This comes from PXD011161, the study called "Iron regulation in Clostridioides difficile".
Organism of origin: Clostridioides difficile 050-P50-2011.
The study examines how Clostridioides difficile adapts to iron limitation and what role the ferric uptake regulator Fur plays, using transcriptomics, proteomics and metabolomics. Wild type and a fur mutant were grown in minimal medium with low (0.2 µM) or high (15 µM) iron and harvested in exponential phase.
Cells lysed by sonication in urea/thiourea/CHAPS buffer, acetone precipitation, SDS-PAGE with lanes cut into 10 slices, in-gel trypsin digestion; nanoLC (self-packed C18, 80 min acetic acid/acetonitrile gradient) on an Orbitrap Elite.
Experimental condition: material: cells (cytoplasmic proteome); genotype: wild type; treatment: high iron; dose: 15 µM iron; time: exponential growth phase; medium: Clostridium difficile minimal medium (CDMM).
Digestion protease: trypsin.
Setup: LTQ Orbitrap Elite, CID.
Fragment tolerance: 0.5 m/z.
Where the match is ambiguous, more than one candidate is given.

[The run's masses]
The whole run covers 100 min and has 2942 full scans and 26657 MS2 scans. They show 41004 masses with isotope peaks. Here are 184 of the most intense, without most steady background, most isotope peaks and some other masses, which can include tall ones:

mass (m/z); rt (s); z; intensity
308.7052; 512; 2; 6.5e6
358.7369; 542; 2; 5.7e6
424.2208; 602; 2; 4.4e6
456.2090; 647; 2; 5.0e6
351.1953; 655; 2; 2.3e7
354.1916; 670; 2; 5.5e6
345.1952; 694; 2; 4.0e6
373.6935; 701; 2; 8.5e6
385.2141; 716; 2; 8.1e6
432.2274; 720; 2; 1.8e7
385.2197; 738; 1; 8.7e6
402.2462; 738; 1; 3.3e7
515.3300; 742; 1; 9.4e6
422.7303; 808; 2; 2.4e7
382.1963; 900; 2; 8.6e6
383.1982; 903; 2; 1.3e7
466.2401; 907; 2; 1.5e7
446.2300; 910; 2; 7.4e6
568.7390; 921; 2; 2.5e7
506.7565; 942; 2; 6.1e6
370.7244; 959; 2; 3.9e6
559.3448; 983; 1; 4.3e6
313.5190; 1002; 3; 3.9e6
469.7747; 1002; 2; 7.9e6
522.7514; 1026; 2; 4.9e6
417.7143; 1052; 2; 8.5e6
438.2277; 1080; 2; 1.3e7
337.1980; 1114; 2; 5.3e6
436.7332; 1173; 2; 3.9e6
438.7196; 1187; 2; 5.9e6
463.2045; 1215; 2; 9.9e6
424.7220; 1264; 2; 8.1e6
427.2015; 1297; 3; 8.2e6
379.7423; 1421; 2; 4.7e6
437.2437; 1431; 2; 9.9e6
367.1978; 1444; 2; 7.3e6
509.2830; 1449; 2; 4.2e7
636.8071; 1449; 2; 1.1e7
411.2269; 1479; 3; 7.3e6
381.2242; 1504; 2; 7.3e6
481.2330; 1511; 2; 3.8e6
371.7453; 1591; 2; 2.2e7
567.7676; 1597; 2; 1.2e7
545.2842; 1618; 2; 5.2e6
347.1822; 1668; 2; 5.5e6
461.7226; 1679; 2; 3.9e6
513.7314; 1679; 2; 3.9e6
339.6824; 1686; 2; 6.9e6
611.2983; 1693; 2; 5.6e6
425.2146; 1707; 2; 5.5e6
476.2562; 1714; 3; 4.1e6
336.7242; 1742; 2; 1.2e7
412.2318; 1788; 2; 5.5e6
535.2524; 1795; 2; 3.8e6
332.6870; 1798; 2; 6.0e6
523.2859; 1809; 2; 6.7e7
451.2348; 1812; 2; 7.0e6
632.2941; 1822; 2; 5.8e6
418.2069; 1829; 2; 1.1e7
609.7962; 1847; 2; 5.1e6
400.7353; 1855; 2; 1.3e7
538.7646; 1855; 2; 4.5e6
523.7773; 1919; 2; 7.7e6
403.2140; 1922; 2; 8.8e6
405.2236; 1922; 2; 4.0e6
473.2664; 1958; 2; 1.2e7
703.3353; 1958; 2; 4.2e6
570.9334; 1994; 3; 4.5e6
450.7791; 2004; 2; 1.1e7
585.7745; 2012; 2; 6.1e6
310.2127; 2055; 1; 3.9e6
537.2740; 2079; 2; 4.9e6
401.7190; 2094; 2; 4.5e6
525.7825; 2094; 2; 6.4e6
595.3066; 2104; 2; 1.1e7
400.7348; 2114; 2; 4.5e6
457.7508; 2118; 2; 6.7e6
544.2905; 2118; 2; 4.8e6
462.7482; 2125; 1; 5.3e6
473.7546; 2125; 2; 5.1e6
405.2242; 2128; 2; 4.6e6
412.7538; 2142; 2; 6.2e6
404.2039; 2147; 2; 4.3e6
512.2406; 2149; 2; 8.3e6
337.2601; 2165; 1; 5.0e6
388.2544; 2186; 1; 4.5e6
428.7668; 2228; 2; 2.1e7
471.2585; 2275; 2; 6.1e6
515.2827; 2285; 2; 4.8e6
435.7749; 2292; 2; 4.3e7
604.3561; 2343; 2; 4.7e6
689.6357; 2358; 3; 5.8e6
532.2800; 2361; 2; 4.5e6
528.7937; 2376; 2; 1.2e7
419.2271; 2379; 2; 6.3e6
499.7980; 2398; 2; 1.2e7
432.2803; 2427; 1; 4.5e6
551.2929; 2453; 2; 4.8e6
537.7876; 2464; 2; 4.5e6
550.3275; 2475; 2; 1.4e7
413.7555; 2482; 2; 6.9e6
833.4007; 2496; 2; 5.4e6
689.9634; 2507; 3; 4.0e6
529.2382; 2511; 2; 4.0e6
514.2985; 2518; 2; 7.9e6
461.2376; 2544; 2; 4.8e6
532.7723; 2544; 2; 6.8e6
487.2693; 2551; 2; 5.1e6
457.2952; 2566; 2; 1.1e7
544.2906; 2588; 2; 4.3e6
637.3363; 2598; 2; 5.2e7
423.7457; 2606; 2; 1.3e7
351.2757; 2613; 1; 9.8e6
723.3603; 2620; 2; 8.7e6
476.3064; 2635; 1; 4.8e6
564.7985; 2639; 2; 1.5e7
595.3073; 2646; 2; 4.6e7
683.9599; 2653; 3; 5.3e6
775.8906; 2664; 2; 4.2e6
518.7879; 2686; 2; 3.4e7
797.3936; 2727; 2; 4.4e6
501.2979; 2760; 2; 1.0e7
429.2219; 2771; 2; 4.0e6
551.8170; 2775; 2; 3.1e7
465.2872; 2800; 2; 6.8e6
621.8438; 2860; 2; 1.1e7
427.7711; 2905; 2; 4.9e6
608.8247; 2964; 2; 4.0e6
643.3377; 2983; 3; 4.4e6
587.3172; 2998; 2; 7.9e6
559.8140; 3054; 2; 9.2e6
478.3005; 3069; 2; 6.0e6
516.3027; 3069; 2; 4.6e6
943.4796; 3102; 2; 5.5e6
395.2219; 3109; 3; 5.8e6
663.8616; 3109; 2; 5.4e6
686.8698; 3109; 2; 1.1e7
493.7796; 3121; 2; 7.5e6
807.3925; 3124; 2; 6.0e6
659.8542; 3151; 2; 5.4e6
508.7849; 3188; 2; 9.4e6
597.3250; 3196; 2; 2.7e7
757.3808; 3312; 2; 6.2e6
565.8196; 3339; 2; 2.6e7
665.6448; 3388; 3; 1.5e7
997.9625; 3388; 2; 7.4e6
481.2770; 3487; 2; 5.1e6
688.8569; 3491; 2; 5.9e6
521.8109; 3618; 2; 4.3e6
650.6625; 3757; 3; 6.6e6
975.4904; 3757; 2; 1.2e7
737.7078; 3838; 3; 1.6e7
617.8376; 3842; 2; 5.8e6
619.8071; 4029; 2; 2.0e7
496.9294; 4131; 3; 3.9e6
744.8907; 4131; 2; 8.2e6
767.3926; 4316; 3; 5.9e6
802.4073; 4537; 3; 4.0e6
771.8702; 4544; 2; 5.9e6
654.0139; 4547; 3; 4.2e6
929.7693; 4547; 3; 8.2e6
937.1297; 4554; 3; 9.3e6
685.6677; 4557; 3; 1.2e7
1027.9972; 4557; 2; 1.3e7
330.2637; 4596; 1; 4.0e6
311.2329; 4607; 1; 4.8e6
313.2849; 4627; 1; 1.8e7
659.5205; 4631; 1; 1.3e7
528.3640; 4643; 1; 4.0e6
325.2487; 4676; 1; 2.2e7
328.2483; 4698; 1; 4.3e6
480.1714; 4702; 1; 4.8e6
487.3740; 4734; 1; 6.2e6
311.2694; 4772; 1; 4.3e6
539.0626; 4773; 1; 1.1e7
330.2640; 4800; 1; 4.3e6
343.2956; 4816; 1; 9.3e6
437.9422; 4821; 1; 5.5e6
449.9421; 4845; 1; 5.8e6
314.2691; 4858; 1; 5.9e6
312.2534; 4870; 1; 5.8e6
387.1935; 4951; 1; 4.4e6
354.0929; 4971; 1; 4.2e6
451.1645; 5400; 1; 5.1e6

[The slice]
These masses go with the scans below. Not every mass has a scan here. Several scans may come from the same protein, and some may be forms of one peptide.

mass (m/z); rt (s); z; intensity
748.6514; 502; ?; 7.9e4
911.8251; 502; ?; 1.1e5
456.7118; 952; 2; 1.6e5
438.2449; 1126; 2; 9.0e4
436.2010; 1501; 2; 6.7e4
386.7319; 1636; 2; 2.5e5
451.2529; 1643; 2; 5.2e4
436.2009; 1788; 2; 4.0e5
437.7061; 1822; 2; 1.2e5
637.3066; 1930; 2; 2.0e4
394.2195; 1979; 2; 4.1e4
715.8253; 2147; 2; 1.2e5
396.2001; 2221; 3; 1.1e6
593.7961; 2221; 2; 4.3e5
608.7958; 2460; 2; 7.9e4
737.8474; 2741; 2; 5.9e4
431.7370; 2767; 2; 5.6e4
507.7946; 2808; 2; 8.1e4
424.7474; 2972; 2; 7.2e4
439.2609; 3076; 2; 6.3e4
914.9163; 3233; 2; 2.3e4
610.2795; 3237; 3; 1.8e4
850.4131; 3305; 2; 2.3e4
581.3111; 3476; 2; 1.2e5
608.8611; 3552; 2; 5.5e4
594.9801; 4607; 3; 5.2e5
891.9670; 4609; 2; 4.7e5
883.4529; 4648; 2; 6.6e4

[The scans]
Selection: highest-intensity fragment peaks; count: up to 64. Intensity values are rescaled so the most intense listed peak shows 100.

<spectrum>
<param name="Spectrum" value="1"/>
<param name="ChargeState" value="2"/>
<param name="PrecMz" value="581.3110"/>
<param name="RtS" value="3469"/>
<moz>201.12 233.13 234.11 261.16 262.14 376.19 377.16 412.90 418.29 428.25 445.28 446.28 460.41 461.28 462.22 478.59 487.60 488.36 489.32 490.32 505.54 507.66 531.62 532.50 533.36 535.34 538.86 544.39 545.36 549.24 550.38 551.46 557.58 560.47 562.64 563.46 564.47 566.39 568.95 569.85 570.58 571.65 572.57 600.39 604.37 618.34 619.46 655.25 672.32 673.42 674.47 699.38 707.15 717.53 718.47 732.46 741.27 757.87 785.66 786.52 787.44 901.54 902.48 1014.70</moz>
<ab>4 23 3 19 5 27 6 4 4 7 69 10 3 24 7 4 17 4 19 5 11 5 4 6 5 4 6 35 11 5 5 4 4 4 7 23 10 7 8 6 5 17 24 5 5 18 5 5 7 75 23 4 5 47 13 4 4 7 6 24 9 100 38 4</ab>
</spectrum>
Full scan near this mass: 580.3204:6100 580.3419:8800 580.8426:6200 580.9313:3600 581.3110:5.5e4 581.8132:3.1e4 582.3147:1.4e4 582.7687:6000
Annotated peaks: 901.54 y8, 673.42 y6, 445.28 y4, 717.53 b6, 902.48 y8 M+1, 544.39 y5, 376.19 b3, 786.52 y7, 461.28 a4, 572.57 parent-H2O^2, 233.13 a2, 674.47 y6 M+1, 489.32 b4, 261.16 b2, 618.34 b5, 718.47 b6 M+1, 545.36 y5 M+1, 446.28 y4 M+1, 787.44 y7 M+1, 428.25 y4-NH3, 377.16 b3 M+1, 600.39 b5-H2O, 619.46 b5 M+1, 490.32 b4 M+1, 1014.70 y9, 699.38 b6-H2O
Peptide matches:
* FLDIEVPNSK | confident

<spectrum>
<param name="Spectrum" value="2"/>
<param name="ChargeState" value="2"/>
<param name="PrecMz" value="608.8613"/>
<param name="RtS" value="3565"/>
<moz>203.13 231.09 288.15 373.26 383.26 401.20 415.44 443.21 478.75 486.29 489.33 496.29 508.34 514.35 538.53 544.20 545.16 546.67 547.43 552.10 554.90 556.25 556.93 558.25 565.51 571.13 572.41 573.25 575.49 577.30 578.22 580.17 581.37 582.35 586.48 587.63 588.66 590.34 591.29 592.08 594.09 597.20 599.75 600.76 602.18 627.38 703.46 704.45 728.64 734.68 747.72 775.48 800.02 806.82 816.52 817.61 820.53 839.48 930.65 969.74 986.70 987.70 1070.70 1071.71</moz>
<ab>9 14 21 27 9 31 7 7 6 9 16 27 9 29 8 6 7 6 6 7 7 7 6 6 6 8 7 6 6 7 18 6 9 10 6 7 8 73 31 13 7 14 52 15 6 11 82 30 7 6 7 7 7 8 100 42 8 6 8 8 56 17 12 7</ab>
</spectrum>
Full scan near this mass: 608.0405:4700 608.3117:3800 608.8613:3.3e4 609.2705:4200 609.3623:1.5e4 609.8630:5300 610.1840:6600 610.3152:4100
Annotated peaks: 816.52 y7, 703.46 y6, 590.34 y5, 986.70 y9, 599.75 parent-H2O^2, 817.61 y7 M+1, 591.29 y5 M+1, 401.20 b4, 704.45 y6 M+1, 514.35 b5, 373.26 a4, 496.29 b5-H2O, 288.15 b3, 987.70 y9 M+1, 489.33 y4, 231.09 b2, 1070.70 b10, 627.38 b6, 383.26 b4-H2O, 486.29 a5, 203.13 a2, 572.41 y5-H2O, 1071.71 b10 M+1, 839.48 b8-NH3
Peptide matches:
* TEGLIITQLTK | confident

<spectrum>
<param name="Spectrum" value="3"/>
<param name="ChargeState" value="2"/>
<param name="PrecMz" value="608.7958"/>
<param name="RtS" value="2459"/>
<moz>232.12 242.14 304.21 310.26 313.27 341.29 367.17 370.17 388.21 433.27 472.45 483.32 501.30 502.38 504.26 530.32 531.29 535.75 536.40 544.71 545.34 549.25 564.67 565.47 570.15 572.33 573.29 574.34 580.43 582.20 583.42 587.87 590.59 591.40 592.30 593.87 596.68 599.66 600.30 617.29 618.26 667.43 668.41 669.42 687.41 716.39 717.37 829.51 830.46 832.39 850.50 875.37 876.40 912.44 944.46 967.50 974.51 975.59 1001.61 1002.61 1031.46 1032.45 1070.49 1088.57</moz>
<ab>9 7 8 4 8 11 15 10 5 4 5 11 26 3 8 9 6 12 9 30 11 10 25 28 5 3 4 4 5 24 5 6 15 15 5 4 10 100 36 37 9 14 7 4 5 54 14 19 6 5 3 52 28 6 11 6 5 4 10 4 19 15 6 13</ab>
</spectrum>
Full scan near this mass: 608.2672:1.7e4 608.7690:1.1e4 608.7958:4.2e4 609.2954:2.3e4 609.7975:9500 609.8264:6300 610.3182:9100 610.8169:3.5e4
Annotated peaks: 599.66 parent-H2O^2, 716.39 y6, 617.29 y5, 544.71 y10^2, 501.30 b6 or y9^2, 829.51 y7, 367.17 y3, 717.37 y6 M+1, 1088.57 y10, 944.46 y8, 483.32 b6-H2O, 370.17 b5-H2O, 1001.61 y9, 618.26 y5 M+1, 530.32 y4, 830.46 y7 M+1, 832.39 b9-H2O, 388.21 b5, 687.41 b8, 580.43 y11^2, 1002.61 y9 M+1, 310.26 y2, 572.33 a7, 850.50 b9
Peptide matches:
* GASGDIVSYGYK | confident

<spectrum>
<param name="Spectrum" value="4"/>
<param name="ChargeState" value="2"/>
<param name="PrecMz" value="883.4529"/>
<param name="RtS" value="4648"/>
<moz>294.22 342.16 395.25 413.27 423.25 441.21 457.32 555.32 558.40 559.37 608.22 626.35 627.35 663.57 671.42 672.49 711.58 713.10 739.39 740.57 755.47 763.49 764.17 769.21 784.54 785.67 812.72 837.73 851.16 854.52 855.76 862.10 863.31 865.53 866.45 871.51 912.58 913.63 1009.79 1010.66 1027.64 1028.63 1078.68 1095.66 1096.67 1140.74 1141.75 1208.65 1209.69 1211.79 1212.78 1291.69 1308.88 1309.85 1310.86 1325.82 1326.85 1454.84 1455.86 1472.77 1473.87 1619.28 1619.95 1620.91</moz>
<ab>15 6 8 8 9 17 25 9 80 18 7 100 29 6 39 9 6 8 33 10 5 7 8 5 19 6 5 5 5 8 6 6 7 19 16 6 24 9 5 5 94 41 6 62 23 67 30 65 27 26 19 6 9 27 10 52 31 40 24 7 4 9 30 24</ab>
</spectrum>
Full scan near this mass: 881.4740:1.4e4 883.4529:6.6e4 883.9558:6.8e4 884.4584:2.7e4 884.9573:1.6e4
Annotated peaks: 626.35 b6, 1027.64 y8, 558.40 y4, 1140.74 y9, 1208.65 b11, 1095.66 b10, 1325.82 y11, 1028.63 y8 M+1, 1454.84 b13-H2O, 671.42 y5, 739.39 b7, 1326.85 y11 M+1, 1619.95 b14, 1141.75 y9 M+1, 627.35 b6 M+1, 1209.69 b11 M+1, 1309.85 b12, 1211.79 y10, 457.32 y3, 1455.86 b13-H2O M+1, 912.58 y7, 1620.91 b14 M+1, 1096.67 b10 M+1, 1212.78 y10 M+1, 784.54 y6, 559.37 y4 M+1, 441.21 b4, 294.22 y2, 740.57 b7 M+1, 1310.86 b12 M+1, 555.32 b5, 672.49 y5 M+1, 913.63 y7 M+1, 423.25 b4-H2O, 713.10 y12^2, 854.52 b8, 413.27 a4, 608.22 b6-H2O, 1472.77 b13, 763.49 y13^2, 785.67 y6 M+1, 1078.68 b10-NH3, 1291.69 b12-H2O, 663.57 y11^2, 342.16 b3, 1010.66 y8-NH3, 1473.87 b13 M+1
Peptide matches:
* [Gln->pyro-Glu]-QETVNALDQIITYFK | confident

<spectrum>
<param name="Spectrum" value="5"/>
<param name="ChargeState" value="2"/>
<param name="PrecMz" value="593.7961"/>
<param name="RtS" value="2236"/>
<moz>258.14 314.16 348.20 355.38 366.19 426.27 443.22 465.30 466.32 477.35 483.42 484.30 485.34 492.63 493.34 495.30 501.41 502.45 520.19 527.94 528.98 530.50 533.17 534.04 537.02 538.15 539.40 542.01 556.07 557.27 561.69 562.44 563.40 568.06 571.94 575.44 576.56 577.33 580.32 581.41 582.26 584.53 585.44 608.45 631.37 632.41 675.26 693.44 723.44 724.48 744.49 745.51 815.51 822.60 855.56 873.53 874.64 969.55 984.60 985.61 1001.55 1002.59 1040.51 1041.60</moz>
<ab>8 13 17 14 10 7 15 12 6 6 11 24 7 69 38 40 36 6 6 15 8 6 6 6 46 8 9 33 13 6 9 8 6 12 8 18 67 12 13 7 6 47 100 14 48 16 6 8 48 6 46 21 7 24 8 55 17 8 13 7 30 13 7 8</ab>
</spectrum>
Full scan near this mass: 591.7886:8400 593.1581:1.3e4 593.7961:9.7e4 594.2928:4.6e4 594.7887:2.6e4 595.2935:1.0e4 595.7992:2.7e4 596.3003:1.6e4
Annotated peaks: 873.53 y7, 631.37 y5, 584.53 parent-H2O^2, 744.49 y6, 537.02 y9^2, 501.41 y8^2, 1001.55 y8, 484.30 y4, 745.51 y6 M+1, 874.64 y7 M+1, 632.41 y5 M+1, 443.22 b4, 527.94 y9-H2O^2, 355.38 y3, 1002.59 y8 M+1, 314.16 b3, 984.60 y8-NH3, 969.55 b8, 855.56 y7-H2O, 485.34 y4 M+1, 1040.51 b9, 815.51 b7-NH3, 426.27 b4-NH3, 985.61 y8-NH3 M+1
Peptide matches:
* NAQELFEHAK | confident

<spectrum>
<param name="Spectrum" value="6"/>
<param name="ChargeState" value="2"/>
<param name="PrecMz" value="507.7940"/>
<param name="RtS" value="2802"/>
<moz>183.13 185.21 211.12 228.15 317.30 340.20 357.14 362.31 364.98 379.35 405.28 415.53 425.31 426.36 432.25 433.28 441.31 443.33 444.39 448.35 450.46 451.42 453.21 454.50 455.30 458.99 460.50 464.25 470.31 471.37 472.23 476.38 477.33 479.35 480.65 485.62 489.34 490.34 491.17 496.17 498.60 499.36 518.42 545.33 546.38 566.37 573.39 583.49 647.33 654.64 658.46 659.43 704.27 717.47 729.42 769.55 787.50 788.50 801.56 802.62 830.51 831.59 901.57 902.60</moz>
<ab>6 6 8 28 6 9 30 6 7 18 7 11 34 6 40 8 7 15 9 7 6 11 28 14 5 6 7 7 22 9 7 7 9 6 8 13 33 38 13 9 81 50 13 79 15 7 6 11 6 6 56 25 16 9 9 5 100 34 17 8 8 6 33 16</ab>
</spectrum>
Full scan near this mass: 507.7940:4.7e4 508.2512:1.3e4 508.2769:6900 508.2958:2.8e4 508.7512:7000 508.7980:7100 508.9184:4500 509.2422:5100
Annotated peaks: 787.50 y7, 498.60 parent-H2O^2, 545.33 y5, 658.46 y6, 432.25 y4, 788.50 y7 M+1, 901.57 y8, 357.14 b3, 228.15 b2, 453.21 b4-NH3, 659.43 y6 M+1, 470.31 b4, 902.60 y8 M+1, 546.38 y5 M+1, 583.49 b5, 451.42 y8^2, 471.37 b4 M+1, 340.20 b3-NH3, 211.12 b2-NH3, 433.28 y4 M+1, 566.37 b5-NH3, 317.30 y3
Peptide matches:
* INELIDVAK | confident

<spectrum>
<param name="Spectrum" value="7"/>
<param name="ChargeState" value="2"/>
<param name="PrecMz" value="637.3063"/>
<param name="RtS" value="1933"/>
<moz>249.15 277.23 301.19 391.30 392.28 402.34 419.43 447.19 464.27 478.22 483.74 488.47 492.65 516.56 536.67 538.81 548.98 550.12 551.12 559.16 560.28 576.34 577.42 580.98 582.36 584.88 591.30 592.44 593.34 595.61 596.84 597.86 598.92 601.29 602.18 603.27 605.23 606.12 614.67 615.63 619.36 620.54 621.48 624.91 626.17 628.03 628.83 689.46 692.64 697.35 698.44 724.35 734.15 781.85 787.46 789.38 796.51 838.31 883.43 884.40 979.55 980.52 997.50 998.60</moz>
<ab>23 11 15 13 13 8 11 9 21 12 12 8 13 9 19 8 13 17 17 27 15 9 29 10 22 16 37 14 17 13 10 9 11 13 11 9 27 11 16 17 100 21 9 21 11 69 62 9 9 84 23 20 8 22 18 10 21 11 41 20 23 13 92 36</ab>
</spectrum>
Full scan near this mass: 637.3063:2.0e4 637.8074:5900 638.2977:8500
Annotated peaks: 997.50 y9, 697.35 y6, 628.03 parent-H2O^2, 883.43 y8, 998.60 y9 M+1, 577.42 b5, 249.15 a2, 698.44 y6 M+1, 582.36 y5, 796.51 y7, 884.40 y8 M+1, 391.30 b3, 478.22 b4, 277.23 b2, 580.98 y10^2
Peptide matches:
* IYNSVDYGTNK | confident

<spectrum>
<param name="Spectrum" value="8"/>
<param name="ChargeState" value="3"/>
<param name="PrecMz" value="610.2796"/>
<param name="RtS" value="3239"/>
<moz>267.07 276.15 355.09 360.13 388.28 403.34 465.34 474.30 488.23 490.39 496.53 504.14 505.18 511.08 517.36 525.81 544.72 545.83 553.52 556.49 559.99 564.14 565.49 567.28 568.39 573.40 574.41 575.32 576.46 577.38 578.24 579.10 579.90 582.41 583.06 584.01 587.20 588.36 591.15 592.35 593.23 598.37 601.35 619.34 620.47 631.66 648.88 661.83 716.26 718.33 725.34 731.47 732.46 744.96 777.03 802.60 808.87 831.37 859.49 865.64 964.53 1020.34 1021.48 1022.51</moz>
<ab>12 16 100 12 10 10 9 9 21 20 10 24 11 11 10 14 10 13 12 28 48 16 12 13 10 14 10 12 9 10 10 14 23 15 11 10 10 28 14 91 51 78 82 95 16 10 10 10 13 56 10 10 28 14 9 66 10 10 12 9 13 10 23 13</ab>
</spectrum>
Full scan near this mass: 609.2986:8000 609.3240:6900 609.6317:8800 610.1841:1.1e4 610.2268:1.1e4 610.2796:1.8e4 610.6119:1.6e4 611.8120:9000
Annotated peaks: 619.34 y5, 601.35 y5-H2O, 718.33 y6, 556.49 b9^2, 490.39 y4 or y8^2, 620.47 y5 M+1, 865.64 y7, 777.03 y13^2
Peptide matches:
* EFENENSNFVETEIK | fairly confident

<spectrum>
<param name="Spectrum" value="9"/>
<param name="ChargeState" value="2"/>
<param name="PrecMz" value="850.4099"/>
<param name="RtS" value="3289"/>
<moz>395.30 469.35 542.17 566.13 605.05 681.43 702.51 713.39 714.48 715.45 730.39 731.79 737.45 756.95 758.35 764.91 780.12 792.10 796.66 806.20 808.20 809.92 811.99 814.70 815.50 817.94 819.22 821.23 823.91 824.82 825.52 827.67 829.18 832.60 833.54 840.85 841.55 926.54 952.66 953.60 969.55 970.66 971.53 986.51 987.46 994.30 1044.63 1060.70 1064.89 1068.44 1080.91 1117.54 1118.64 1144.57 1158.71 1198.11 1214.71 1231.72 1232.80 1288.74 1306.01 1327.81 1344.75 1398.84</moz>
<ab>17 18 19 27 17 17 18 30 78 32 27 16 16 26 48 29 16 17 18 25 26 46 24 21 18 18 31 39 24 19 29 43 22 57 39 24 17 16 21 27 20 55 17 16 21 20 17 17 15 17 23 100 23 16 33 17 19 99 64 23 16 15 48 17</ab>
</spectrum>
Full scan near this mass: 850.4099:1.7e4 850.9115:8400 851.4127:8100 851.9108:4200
Annotated peaks: 1117.54 y9, 1231.72 y10, 714.48 y6, 1232.80 y10 M+1, 970.66 y8, 1344.75 y11, 758.35 y13^2, 1158.71 b11, 715.45 y6 M+1, 825.52 y7-NH3, 730.39 b7, 1118.64 y9 M+1, 1288.74 b12-NH3, 969.55 b9-NH3, 469.35 b5, 702.51 a7, 395.30 y3, 971.53 y8 M+1, 986.51 b9
Peptide matches:
* ANVALNFQQGDFTM[Oxidation]K | confident

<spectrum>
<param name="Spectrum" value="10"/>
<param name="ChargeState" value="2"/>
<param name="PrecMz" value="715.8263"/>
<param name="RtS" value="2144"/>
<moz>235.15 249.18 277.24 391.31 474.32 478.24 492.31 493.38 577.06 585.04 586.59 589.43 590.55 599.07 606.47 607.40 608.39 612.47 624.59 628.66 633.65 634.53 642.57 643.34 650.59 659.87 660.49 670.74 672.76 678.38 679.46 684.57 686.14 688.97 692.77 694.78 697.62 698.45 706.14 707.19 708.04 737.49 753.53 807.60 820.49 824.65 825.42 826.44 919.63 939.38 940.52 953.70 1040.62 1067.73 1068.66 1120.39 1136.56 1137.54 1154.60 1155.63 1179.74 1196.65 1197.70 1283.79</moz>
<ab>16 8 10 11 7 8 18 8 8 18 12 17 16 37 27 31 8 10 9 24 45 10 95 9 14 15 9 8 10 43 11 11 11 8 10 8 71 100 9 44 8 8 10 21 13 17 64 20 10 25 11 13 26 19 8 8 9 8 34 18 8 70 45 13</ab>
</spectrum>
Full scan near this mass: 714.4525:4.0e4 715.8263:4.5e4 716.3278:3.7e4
Annotated peaks: 642.57 b11^2, 1196.65 b10, 825.42 y7, 1197.70 b10 M+1, 707.19 parent-H2O^2, 678.38 y6, 599.07 b10^2, 1154.60 y10, 607.40 y5, 606.47 b5, 1040.62 y9, 939.38 b8, 807.60 b7-NH3 or y7-H2O, 826.44 y7 M+1, 1067.73 b9, 492.31 y4, 1155.63 y10 M+1, 824.65 b7, 589.43 b5-NH3 or y5-H2O, 235.15 y2, 1283.79 b11, 953.70 y8, 940.52 b8 M+1, 679.46 y6 M+1, 391.31 b3, 277.24 b2, 753.53 b6, 1136.56 y10-H2O, 478.24 b4, 1068.66 b9 M+1, 493.38 y4 M+1, 608.39 y5 M+1, 249.18 a2, 1179.74 b10-NH3, 474.32 y4-H2O
Peptide matches:
* LYNSQFADKESE | confident

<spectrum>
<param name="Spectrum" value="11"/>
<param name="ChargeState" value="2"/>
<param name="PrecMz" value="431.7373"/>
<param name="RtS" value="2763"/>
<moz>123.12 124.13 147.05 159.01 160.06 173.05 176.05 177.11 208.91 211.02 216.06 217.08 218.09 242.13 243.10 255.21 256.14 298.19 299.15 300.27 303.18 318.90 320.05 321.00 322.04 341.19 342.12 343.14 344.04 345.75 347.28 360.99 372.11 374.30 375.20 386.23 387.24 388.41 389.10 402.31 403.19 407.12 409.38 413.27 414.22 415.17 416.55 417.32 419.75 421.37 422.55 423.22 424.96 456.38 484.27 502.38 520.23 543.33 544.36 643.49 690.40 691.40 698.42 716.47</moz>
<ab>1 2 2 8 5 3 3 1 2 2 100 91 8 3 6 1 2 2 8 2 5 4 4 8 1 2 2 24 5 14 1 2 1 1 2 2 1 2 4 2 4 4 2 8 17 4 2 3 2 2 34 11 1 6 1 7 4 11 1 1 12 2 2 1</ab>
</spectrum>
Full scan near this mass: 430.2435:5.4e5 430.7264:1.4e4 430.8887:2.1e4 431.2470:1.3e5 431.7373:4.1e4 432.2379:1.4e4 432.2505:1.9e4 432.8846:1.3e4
Annotated peaks: 422.55 parent-H2O^2, 343.14 y3, 345.75 y6^2, 690.40 y6, 543.33 y5, 456.38 y4, 520.23 b5, 407.12 b4, 403.19 y7^2, 389.10 b4-H2O, 173.05 b2, 698.42 b7-H2O, 147.05 y1, 691.40 y6 M+1, 544.36 y5 M+1
Peptide matches:
* GDFSIPVK | confident

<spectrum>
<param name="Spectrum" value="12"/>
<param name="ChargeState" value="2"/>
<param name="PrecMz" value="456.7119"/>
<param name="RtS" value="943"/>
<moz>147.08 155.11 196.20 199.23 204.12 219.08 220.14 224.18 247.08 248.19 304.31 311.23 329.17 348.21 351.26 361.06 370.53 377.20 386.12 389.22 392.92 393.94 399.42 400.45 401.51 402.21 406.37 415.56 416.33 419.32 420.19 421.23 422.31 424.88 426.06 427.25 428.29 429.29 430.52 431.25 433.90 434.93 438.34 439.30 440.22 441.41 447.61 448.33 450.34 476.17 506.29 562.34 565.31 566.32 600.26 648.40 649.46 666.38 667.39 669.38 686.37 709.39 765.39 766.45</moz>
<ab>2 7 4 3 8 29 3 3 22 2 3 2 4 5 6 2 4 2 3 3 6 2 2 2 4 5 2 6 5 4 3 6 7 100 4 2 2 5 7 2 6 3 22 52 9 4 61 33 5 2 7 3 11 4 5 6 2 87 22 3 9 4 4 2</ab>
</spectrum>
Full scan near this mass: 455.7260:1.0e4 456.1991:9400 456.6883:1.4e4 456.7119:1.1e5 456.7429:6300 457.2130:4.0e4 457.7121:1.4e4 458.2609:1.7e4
Annotated peaks: 666.38 y6, 447.61 parent-H2O^2, 219.08 a2, 667.39 y6 M+1, 247.08 b2, 565.31 y5, 204.12 y2, 351.26 y3, 648.40 y6-H2O, 450.34 y4, 348.21 b3, 709.39 b6, 566.32 y5 M+1, 765.39 y7, 562.34 b5, 649.46 y6-H2O M+1, 147.08 y1
Peptide matches:
* M[Oxidation]VTDVM[Oxidation]GK | confident

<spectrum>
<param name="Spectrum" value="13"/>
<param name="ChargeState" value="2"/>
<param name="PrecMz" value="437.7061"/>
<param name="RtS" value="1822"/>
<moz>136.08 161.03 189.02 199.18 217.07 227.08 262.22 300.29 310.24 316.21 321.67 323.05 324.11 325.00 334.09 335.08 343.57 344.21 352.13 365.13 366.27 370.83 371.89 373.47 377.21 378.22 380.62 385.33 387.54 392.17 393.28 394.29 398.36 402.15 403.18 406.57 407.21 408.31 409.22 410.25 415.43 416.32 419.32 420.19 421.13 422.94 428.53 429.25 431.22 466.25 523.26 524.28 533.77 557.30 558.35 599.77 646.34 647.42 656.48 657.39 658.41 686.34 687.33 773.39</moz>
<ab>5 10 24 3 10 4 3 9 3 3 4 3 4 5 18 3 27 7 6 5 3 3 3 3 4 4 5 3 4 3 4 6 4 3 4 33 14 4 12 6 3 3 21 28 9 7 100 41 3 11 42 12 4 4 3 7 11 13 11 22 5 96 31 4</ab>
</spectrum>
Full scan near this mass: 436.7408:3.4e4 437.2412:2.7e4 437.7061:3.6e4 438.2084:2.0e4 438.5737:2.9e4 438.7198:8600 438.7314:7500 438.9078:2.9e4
Annotated peaks: 428.53 parent-H2O^2, 686.34 y6, 523.26 y5, 687.33 y6 M+1, 189.02 b2, 334.09 b3-H2O, 524.28 y5 M+1, 409.22 y3 or b4, 466.25 y4 or b5, 161.03 a2, 352.13 b3, 136.08 immonium Y, 324.11 a3, 773.39 y7
Peptide matches:
* TSYGGFSR | confident

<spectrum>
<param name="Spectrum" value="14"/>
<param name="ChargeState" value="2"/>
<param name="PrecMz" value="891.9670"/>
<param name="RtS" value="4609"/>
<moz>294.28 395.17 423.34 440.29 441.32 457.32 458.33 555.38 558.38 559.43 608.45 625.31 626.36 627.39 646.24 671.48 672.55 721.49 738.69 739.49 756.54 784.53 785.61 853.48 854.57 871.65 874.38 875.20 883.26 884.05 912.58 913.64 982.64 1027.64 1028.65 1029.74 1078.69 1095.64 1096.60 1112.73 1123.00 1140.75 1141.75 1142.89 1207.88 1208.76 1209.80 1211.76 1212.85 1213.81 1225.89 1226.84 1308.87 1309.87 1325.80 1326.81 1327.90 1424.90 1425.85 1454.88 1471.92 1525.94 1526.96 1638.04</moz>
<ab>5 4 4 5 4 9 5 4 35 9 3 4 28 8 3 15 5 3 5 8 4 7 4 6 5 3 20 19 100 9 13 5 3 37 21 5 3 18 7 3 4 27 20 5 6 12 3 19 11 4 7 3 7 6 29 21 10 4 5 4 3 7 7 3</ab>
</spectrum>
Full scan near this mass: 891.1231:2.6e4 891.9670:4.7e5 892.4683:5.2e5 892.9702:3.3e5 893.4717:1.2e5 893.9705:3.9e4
Relative to scan 4, this peptide measures about 17.03 Da heavier. Recurring here: that scan's y4, y5, y6, y7, y8, y9, y10 and y11. Shifted by that mass: scan 4's b4 to 458.33, b7 to 756.54, b10 to 1112.73, b12 to 1326.81.
Annotated peaks: 883.26 parent-H2O^2, 1027.64 y8, 558.38 y4, 1325.80 y11, 626.36 b6-NH3, 1140.75 y9, 1028.65 y8 M+1, 1326.81 b12, 1141.75 y9 M+1, 1211.76 y10, 1095.64 b10-NH3, 671.48 y5, 912.58 y7, 1208.76 b11-NH3, 1212.85 y10 M+1, 1327.90 b12 M+1, 559.43 y4 M+1, 457.32 y3, 739.49 b7-NH3, 627.39 b6-NH3 M+1, 784.53 y6, 1525.94 y13, 1526.96 y13 M+1, 1096.60 b10-NH3 M+1, 853.48 b8-H2O, 913.64 y7 M+1, 672.55 y5 M+1, 294.28 y2, 458.33 b4, 1425.85 y12 M+1, 555.38 b5-NH3, 1424.90 y12, 785.61 y6 M+1, 625.31 b6-H2O, 756.54 b7, 1112.73 b10, 1471.92 b13-H2O, 1209.80 b11-NH3 M+1, 982.64 b9-NH3
Peptide matches:
* QETVNALDQIITYFK | confident

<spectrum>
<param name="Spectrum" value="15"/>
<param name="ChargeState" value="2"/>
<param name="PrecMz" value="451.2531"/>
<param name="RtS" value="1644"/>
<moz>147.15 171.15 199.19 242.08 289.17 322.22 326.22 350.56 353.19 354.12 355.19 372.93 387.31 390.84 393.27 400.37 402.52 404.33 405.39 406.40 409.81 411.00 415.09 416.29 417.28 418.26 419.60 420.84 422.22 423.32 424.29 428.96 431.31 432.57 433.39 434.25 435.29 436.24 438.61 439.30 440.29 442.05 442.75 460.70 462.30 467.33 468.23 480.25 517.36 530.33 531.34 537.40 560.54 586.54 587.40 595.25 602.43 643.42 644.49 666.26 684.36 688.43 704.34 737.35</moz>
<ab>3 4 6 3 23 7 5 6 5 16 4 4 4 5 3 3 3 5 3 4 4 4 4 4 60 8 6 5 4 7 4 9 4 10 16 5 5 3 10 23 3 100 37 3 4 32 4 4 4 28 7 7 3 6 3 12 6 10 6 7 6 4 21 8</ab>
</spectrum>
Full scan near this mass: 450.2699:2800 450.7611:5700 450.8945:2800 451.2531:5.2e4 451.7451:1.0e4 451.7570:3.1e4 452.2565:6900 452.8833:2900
Annotated peaks: 442.05 parent-H2O^2, 417.28 y4, 467.33 b4-H2O, 530.33 y5, 289.17 y3, 354.12 b3-H2O, 595.25 b5-H2O, 643.42 y6, 737.35 b7-H2O, 418.26 y4 M+1, 666.26 b6-H2O, 531.34 y5 M+1, 684.36 b6, 468.23 b4-H2O M+1, 355.19 b3-H2O M+1, 147.15 y1
Peptide matches:
* EEIIQAAK | confident

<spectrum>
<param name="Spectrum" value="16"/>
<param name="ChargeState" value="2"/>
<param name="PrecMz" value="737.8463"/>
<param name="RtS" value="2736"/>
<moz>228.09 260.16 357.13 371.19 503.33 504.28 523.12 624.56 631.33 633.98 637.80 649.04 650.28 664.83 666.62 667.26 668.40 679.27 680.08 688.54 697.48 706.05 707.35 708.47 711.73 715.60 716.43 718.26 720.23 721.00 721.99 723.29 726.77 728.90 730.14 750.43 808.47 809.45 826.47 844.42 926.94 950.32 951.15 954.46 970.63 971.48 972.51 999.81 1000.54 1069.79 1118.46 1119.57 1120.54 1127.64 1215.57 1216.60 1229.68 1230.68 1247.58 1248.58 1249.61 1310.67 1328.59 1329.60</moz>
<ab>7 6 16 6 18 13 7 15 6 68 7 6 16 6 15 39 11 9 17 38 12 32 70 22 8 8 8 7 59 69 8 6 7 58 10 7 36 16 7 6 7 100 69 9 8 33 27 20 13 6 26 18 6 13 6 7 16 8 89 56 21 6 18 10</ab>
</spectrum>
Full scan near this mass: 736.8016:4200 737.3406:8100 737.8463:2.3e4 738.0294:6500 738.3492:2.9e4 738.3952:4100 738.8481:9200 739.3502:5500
Annotated peaks: 1247.58 y10, 707.35 y6, 728.90 parent-H2O^2, 1248.58 y10 M+1, 667.26 b5, 688.54 y11^2, 808.47 y7, 971.48 y8, 1118.46 y9, 708.47 y6 M+1, 503.33 y4, 1119.57 y9 M+1, 1328.59 b11, 650.28 b5-NH3 or y5, 357.13 b3, 809.45 y7 M+1, 624.56 y10^2, 668.40 b5 M+1, 1329.60 b11 M+1, 679.27 y11-H2O^2, 954.46 y8-NH3 or b8-H2O, 750.43 b6-H2O, 228.09 b2, 260.16 y2, 1310.67 b11-H2O, 1215.57 b10, 371.19 y3-H2O
Peptide matches:
* VQEM[Oxidation]YTGFNEIK | confident

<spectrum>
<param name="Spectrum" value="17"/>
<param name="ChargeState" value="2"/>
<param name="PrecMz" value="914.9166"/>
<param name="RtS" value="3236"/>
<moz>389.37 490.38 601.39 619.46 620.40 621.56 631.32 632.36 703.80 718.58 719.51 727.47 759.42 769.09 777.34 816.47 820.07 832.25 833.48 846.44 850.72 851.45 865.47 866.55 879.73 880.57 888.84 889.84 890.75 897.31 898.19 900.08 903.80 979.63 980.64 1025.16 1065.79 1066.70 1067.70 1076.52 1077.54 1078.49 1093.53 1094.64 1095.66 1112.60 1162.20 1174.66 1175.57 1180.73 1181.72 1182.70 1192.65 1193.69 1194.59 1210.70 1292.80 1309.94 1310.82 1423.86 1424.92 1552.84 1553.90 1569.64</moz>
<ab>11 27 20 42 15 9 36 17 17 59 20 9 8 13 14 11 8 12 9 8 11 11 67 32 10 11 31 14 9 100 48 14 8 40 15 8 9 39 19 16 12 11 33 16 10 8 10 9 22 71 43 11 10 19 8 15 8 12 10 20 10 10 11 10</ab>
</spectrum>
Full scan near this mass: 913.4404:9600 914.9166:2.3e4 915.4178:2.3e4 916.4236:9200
The same neutral mass as scan 8, at another charge and at about the same time. Recurring here: that scan's y5, y6 and y7.
Annotated peaks: 1180.73 y10, 865.47 y7, 718.58 y6, 1181.72 y10 M+1, 619.46 y5, 979.63 y8, 1066.70 y9, 631.32 b5-H2O, 1093.53 b9-H2O, 866.55 y7 M+1, 490.38 y4, 1423.86 y12, 719.51 y6 M+1, 601.39 y5-H2O, 1193.69 b10-NH3, 1067.70 y9 M+1, 1094.64 b9-H2O M+1, 980.64 y8 M+1, 1210.70 b10, 620.40 y5 M+1, 389.37 y3, 850.72 y14^2, 1553.90 y13 M+1, 1192.65 b10-H2O, 1552.84 y13, 1424.92 y12 M+1, 1569.64 b13, 1194.59 b10-NH3 M+1
Peptide matches:
* EFENENSNFVETEIK | confident

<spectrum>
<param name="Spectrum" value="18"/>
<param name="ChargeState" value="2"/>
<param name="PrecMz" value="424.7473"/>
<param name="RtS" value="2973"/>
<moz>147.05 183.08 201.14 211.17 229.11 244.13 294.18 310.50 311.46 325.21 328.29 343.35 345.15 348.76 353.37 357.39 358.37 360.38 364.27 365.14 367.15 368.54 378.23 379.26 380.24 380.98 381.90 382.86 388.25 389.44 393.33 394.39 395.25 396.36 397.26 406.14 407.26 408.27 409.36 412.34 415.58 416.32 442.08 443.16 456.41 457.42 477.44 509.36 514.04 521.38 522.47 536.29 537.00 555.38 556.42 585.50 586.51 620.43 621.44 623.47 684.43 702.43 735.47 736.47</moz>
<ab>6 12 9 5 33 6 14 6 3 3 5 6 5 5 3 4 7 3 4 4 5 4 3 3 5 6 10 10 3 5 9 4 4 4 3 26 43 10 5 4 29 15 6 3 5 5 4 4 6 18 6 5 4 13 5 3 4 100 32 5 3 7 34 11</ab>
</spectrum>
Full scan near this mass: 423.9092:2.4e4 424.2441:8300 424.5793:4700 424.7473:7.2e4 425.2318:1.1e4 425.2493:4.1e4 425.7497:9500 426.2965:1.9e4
Annotated peaks: 620.43 y5, 735.47 y6, 229.11 b2, 621.44 y5 M+1, 415.58 parent-H2O^2, 521.38 y4, 294.18 y2, 555.38 b5, 736.47 y6 M+1, 201.14 a2, 393.33 y3, 702.43 b6, 522.47 y4 M+1, 556.42 b5 M+1, 328.29 b3, 211.17 b2-H2O, 456.41 b4, 684.43 b6-H2O
Peptide matches:
* LDVQVFK | confident

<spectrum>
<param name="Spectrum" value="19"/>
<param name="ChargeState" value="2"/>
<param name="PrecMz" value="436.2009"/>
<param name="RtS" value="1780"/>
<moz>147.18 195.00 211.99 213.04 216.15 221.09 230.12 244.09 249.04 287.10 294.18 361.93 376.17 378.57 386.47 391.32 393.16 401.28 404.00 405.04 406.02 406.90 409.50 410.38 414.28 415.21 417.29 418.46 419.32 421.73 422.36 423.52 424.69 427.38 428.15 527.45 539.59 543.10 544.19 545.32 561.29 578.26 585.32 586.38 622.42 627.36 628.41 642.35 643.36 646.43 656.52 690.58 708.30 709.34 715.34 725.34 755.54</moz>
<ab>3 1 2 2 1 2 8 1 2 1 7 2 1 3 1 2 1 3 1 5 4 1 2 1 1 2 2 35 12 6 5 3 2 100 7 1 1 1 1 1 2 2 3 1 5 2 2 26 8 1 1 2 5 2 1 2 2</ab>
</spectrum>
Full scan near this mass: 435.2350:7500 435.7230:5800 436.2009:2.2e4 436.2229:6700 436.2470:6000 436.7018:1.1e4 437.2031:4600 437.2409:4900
Annotated peaks: 427.38 parent-H2O^2, 642.35 y5, 230.12 b2, 643.36 y5 M+1, 294.18 y2, 708.30 b6-NH3, 422.36 y3, 585.32 y4, 147.18 y1, 561.29 b5-NH3, 211.99 b2-H2O, 709.34 b6-NH3 M+1, 586.38 y4 M+1
Peptide matches:
* DNGYQFK | confident

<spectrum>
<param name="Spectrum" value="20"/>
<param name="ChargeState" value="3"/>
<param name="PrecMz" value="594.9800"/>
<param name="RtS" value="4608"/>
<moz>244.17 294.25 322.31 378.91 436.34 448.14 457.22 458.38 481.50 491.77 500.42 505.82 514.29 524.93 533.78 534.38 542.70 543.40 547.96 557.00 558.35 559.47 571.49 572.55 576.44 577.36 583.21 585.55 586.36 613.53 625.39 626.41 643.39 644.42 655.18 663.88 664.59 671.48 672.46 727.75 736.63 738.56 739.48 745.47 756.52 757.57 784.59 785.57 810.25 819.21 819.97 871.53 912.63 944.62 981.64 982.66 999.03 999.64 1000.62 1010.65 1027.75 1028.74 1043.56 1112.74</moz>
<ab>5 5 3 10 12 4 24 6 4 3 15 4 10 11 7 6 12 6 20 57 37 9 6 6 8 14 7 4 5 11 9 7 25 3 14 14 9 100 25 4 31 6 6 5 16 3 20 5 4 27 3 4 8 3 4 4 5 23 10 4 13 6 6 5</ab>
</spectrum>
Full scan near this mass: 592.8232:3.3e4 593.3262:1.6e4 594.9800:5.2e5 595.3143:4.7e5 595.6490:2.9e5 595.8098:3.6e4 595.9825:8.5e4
Same neutral mass as scan 14, at another charge and at about the same time. Recurring here: scan 14's b7, b10, y2, y4, y5, y6, y7 and y8.
Annotated peaks: 671.48 y5, 557.00 b10^2, 558.35 y4, 736.63 b13-H2O^2, 819.21 b14^2 or y14-H2O^2, 672.46 y5 M+1, 643.39 b6, 457.22 y3 or y7^2, 999.64 b9, 784.59 y6, 547.96 b10-H2O^2, 756.52 b7, 500.42 b9^2, 655.18 b12-H2O^2 or y11-NH3^2, 1027.75 y8, 436.34 b8^2, 613.53 b11^2, 514.29 y8^2, 1000.62 b9 M+1, 378.91 b7^2, 559.47 y4 M+1, 625.39 b6-H2O, 912.63 y7, 1028.74 y8 M+1, 1112.74 b10, 745.47 b13^2, 785.57 y6 M+1, 294.25 y2, 871.53 b8, 1010.65 y8-NH3, 757.57 b7 M+1, 644.42 b6 M+1
Peptide matches:
* QETVNALDQIITYFK | confident

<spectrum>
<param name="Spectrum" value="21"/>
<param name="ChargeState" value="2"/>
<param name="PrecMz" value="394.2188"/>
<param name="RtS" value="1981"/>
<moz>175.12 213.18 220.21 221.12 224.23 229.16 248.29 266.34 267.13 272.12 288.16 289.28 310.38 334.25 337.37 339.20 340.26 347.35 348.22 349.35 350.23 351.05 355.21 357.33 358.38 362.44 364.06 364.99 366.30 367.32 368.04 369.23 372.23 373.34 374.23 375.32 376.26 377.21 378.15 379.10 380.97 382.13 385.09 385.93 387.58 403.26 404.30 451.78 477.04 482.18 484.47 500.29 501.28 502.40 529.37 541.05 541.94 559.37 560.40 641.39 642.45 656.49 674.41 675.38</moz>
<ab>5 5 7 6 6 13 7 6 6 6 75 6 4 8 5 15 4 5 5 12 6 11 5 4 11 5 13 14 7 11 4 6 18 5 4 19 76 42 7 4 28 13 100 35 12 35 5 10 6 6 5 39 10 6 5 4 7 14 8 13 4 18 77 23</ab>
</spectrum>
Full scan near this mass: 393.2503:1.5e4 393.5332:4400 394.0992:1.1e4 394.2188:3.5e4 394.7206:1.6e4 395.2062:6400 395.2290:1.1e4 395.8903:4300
Annotated peaks: 385.09 parent-H2O^2, 674.41 y6, 288.16 y2, 500.29 b5, 403.26 y3, 675.38 y6 M+1, 559.37 y5, 229.16 b2, 367.32 b4-H2O, 501.28 b5 M+1, 482.18 b5-H2O, 404.30 y3 M+1, 175.12 y1
Peptide matches:
* IDGVDIR | confident

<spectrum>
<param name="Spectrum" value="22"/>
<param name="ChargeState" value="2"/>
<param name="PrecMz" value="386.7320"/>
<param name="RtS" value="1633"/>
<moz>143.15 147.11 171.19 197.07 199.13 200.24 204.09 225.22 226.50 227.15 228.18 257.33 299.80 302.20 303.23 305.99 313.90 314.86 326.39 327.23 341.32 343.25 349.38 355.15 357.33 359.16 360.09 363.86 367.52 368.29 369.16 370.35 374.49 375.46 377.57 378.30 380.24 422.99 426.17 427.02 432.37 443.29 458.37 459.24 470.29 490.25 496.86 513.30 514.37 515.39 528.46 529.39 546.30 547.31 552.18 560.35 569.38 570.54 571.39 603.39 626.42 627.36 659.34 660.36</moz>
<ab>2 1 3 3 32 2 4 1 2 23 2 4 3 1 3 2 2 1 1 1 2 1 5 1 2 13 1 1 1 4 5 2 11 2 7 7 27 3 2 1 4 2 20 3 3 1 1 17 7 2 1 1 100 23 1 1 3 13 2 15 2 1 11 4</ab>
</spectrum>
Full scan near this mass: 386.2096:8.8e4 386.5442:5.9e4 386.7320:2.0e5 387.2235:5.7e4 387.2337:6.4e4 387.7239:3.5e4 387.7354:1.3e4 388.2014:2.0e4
Annotated peaks: 546.30 y5, 199.13 a2, 227.15 b2, 547.31 y5 M+1, 659.34 y6, 204.09 y2, 660.36 y6 M+1, 432.37 y4, 303.23 y3, 569.38 b5, 470.29 b4, 341.32 b3
Peptide matches:
* LLNEVGK | confident

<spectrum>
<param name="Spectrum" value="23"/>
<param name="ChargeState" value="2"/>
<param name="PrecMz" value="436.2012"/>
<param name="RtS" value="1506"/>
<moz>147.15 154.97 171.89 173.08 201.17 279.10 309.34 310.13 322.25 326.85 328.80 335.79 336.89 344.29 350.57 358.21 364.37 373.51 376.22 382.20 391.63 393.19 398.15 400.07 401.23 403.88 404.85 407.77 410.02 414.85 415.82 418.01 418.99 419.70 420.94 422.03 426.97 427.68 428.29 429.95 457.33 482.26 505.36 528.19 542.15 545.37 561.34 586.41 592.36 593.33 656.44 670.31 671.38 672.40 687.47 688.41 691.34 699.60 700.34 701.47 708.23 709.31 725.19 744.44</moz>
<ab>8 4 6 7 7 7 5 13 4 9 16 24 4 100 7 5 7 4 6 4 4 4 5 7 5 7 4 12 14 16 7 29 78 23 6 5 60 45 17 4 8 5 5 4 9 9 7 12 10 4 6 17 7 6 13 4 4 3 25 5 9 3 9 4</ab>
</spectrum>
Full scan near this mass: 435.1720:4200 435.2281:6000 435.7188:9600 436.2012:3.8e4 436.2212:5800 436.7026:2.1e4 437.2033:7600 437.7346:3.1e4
Annotated peaks: 426.97 parent-H2O^2, 700.34 y5, 310.13 y2, 407.77 y6^2, 586.41 y4, 708.23 b6-NH3, 725.19 b6, 457.33 y3, 147.15 y1, 701.47 y5 M+1, 398.15 b4-NH3, 154.97 b2-NH3, 709.31 b6-NH3 M+1
Peptide matches:
* GNNEFYK | confident

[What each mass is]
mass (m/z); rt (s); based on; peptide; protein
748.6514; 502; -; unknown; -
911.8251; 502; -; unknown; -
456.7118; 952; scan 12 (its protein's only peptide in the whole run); M[Oxidation]VTDVM[Oxidation]GK; ATP synthase subunit a (A0AAX3H5W3) (rests on one peptide)
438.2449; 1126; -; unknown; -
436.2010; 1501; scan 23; GNNEFYK; DUF4097 domain-containing protein (A0AB74QZR2)
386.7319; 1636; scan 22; LLNEVGK; dtpT
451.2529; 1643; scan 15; EEIIQAAK; ABC transporter ATP-binding protein (A0A031WEM9)
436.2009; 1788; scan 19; DNGYQFK; Polysaccharide deacetylase (A0AB74R4C1)
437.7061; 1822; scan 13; TSYGGFSR; DUF4097 domain-containing protein (A0AB74QZR2)
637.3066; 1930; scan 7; IYNSVDYGTNK; Uncharacterized protein (A0A346V4T6)
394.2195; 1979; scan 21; IDGVDIR; ABC transporter ATP-binding protein (A0A031WEM9)
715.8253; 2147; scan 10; LYNSQFADKESE; ABC transporter ATP-binding protein (A0A031WEM9)
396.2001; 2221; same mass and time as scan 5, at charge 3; NAQELFEHAK; Polysaccharide deacetylase (A0AB74R4C1)
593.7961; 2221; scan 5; NAQELFEHAK; Polysaccharide deacetylase (A0AB74R4C1)
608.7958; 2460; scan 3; GASGDIVSYGYK; dtpT
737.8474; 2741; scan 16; VQEM[Oxidation]YTGFNEIK; ABC transporter ATP-binding protein (A0A031WEM9)
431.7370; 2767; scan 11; GDFSIPVK; dtpT
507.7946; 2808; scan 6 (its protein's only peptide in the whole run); INELIDVAK; Radical SAM-family protein (A0AB74QDS0) (rests on one peptide)
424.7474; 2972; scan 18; LDVQVFK; Uncharacterized protein (A0A346V4T6)
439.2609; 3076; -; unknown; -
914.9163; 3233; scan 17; EFENENSNFVETEIK; Uncharacterized protein (A0A346V4T6)
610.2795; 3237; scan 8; EFENENSNFVETEIK; Uncharacterized protein (A0A346V4T6)
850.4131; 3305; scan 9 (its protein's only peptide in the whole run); ANVALNFQQGDFTM[Oxidation]K; xynD (rests on one peptide)
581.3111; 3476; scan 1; FLDIEVPNSK; DUF4097 domain-containing protein (A0AB74QZR2)
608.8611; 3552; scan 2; TEGLIITQLTK; ABC transporter ATP-binding protein (A0A031WEM9)
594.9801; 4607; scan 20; QETVNALDQIITYFK; Polysaccharide deacetylase (A0AB74R4C1)
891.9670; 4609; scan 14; QETVNALDQIITYFK; Polysaccharide deacetylase (A0AB74R4C1)
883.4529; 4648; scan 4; [Gln->pyro-Glu]-QETVNALDQIITYFK; Polysaccharide deacetylase (A0AB74R4C1)

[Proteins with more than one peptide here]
- Scans 1, 13 and 23: 3 peptides of DUF4097 domain-containing protein (SAMEA1402366_00632, A0AB74QZR2). These scans cover residues 83-89, 170-177 and 267-276 of its 356 residues.
- Scans 2, 10, 15, 16 and 21: 5 peptides of ABC transporter ATP-binding protein (BN1095_20171, A0A031WEM9). These scans cover residues 45-55, 217-228, 413-419, 458-465 and 585-596 of its 596 residues.
- Scans 3, 11 and 22: 3 peptides of Transporter, Major Facilitator Superfamily (MFS) (dtpT, A0AAX3H2K1). These scans cover residues 182-193, 217-223 and 322-329 of its 463 residues.
- Scans 4, 5, 14, 19 and 20: 3 peptides of Polysaccharide deacetylase (pdaA_6, A0AB74R4C1). These scans cover residues 240-249 and 269-290 of its 293 residues.
- Scans 7, 8, 17 and 18: 3 peptides of Uncharacterized protein (NCTC13307_03603, A0A346V4T6). These scans cover residues 360-374, 497-503 and 638-648 of its 663 residues.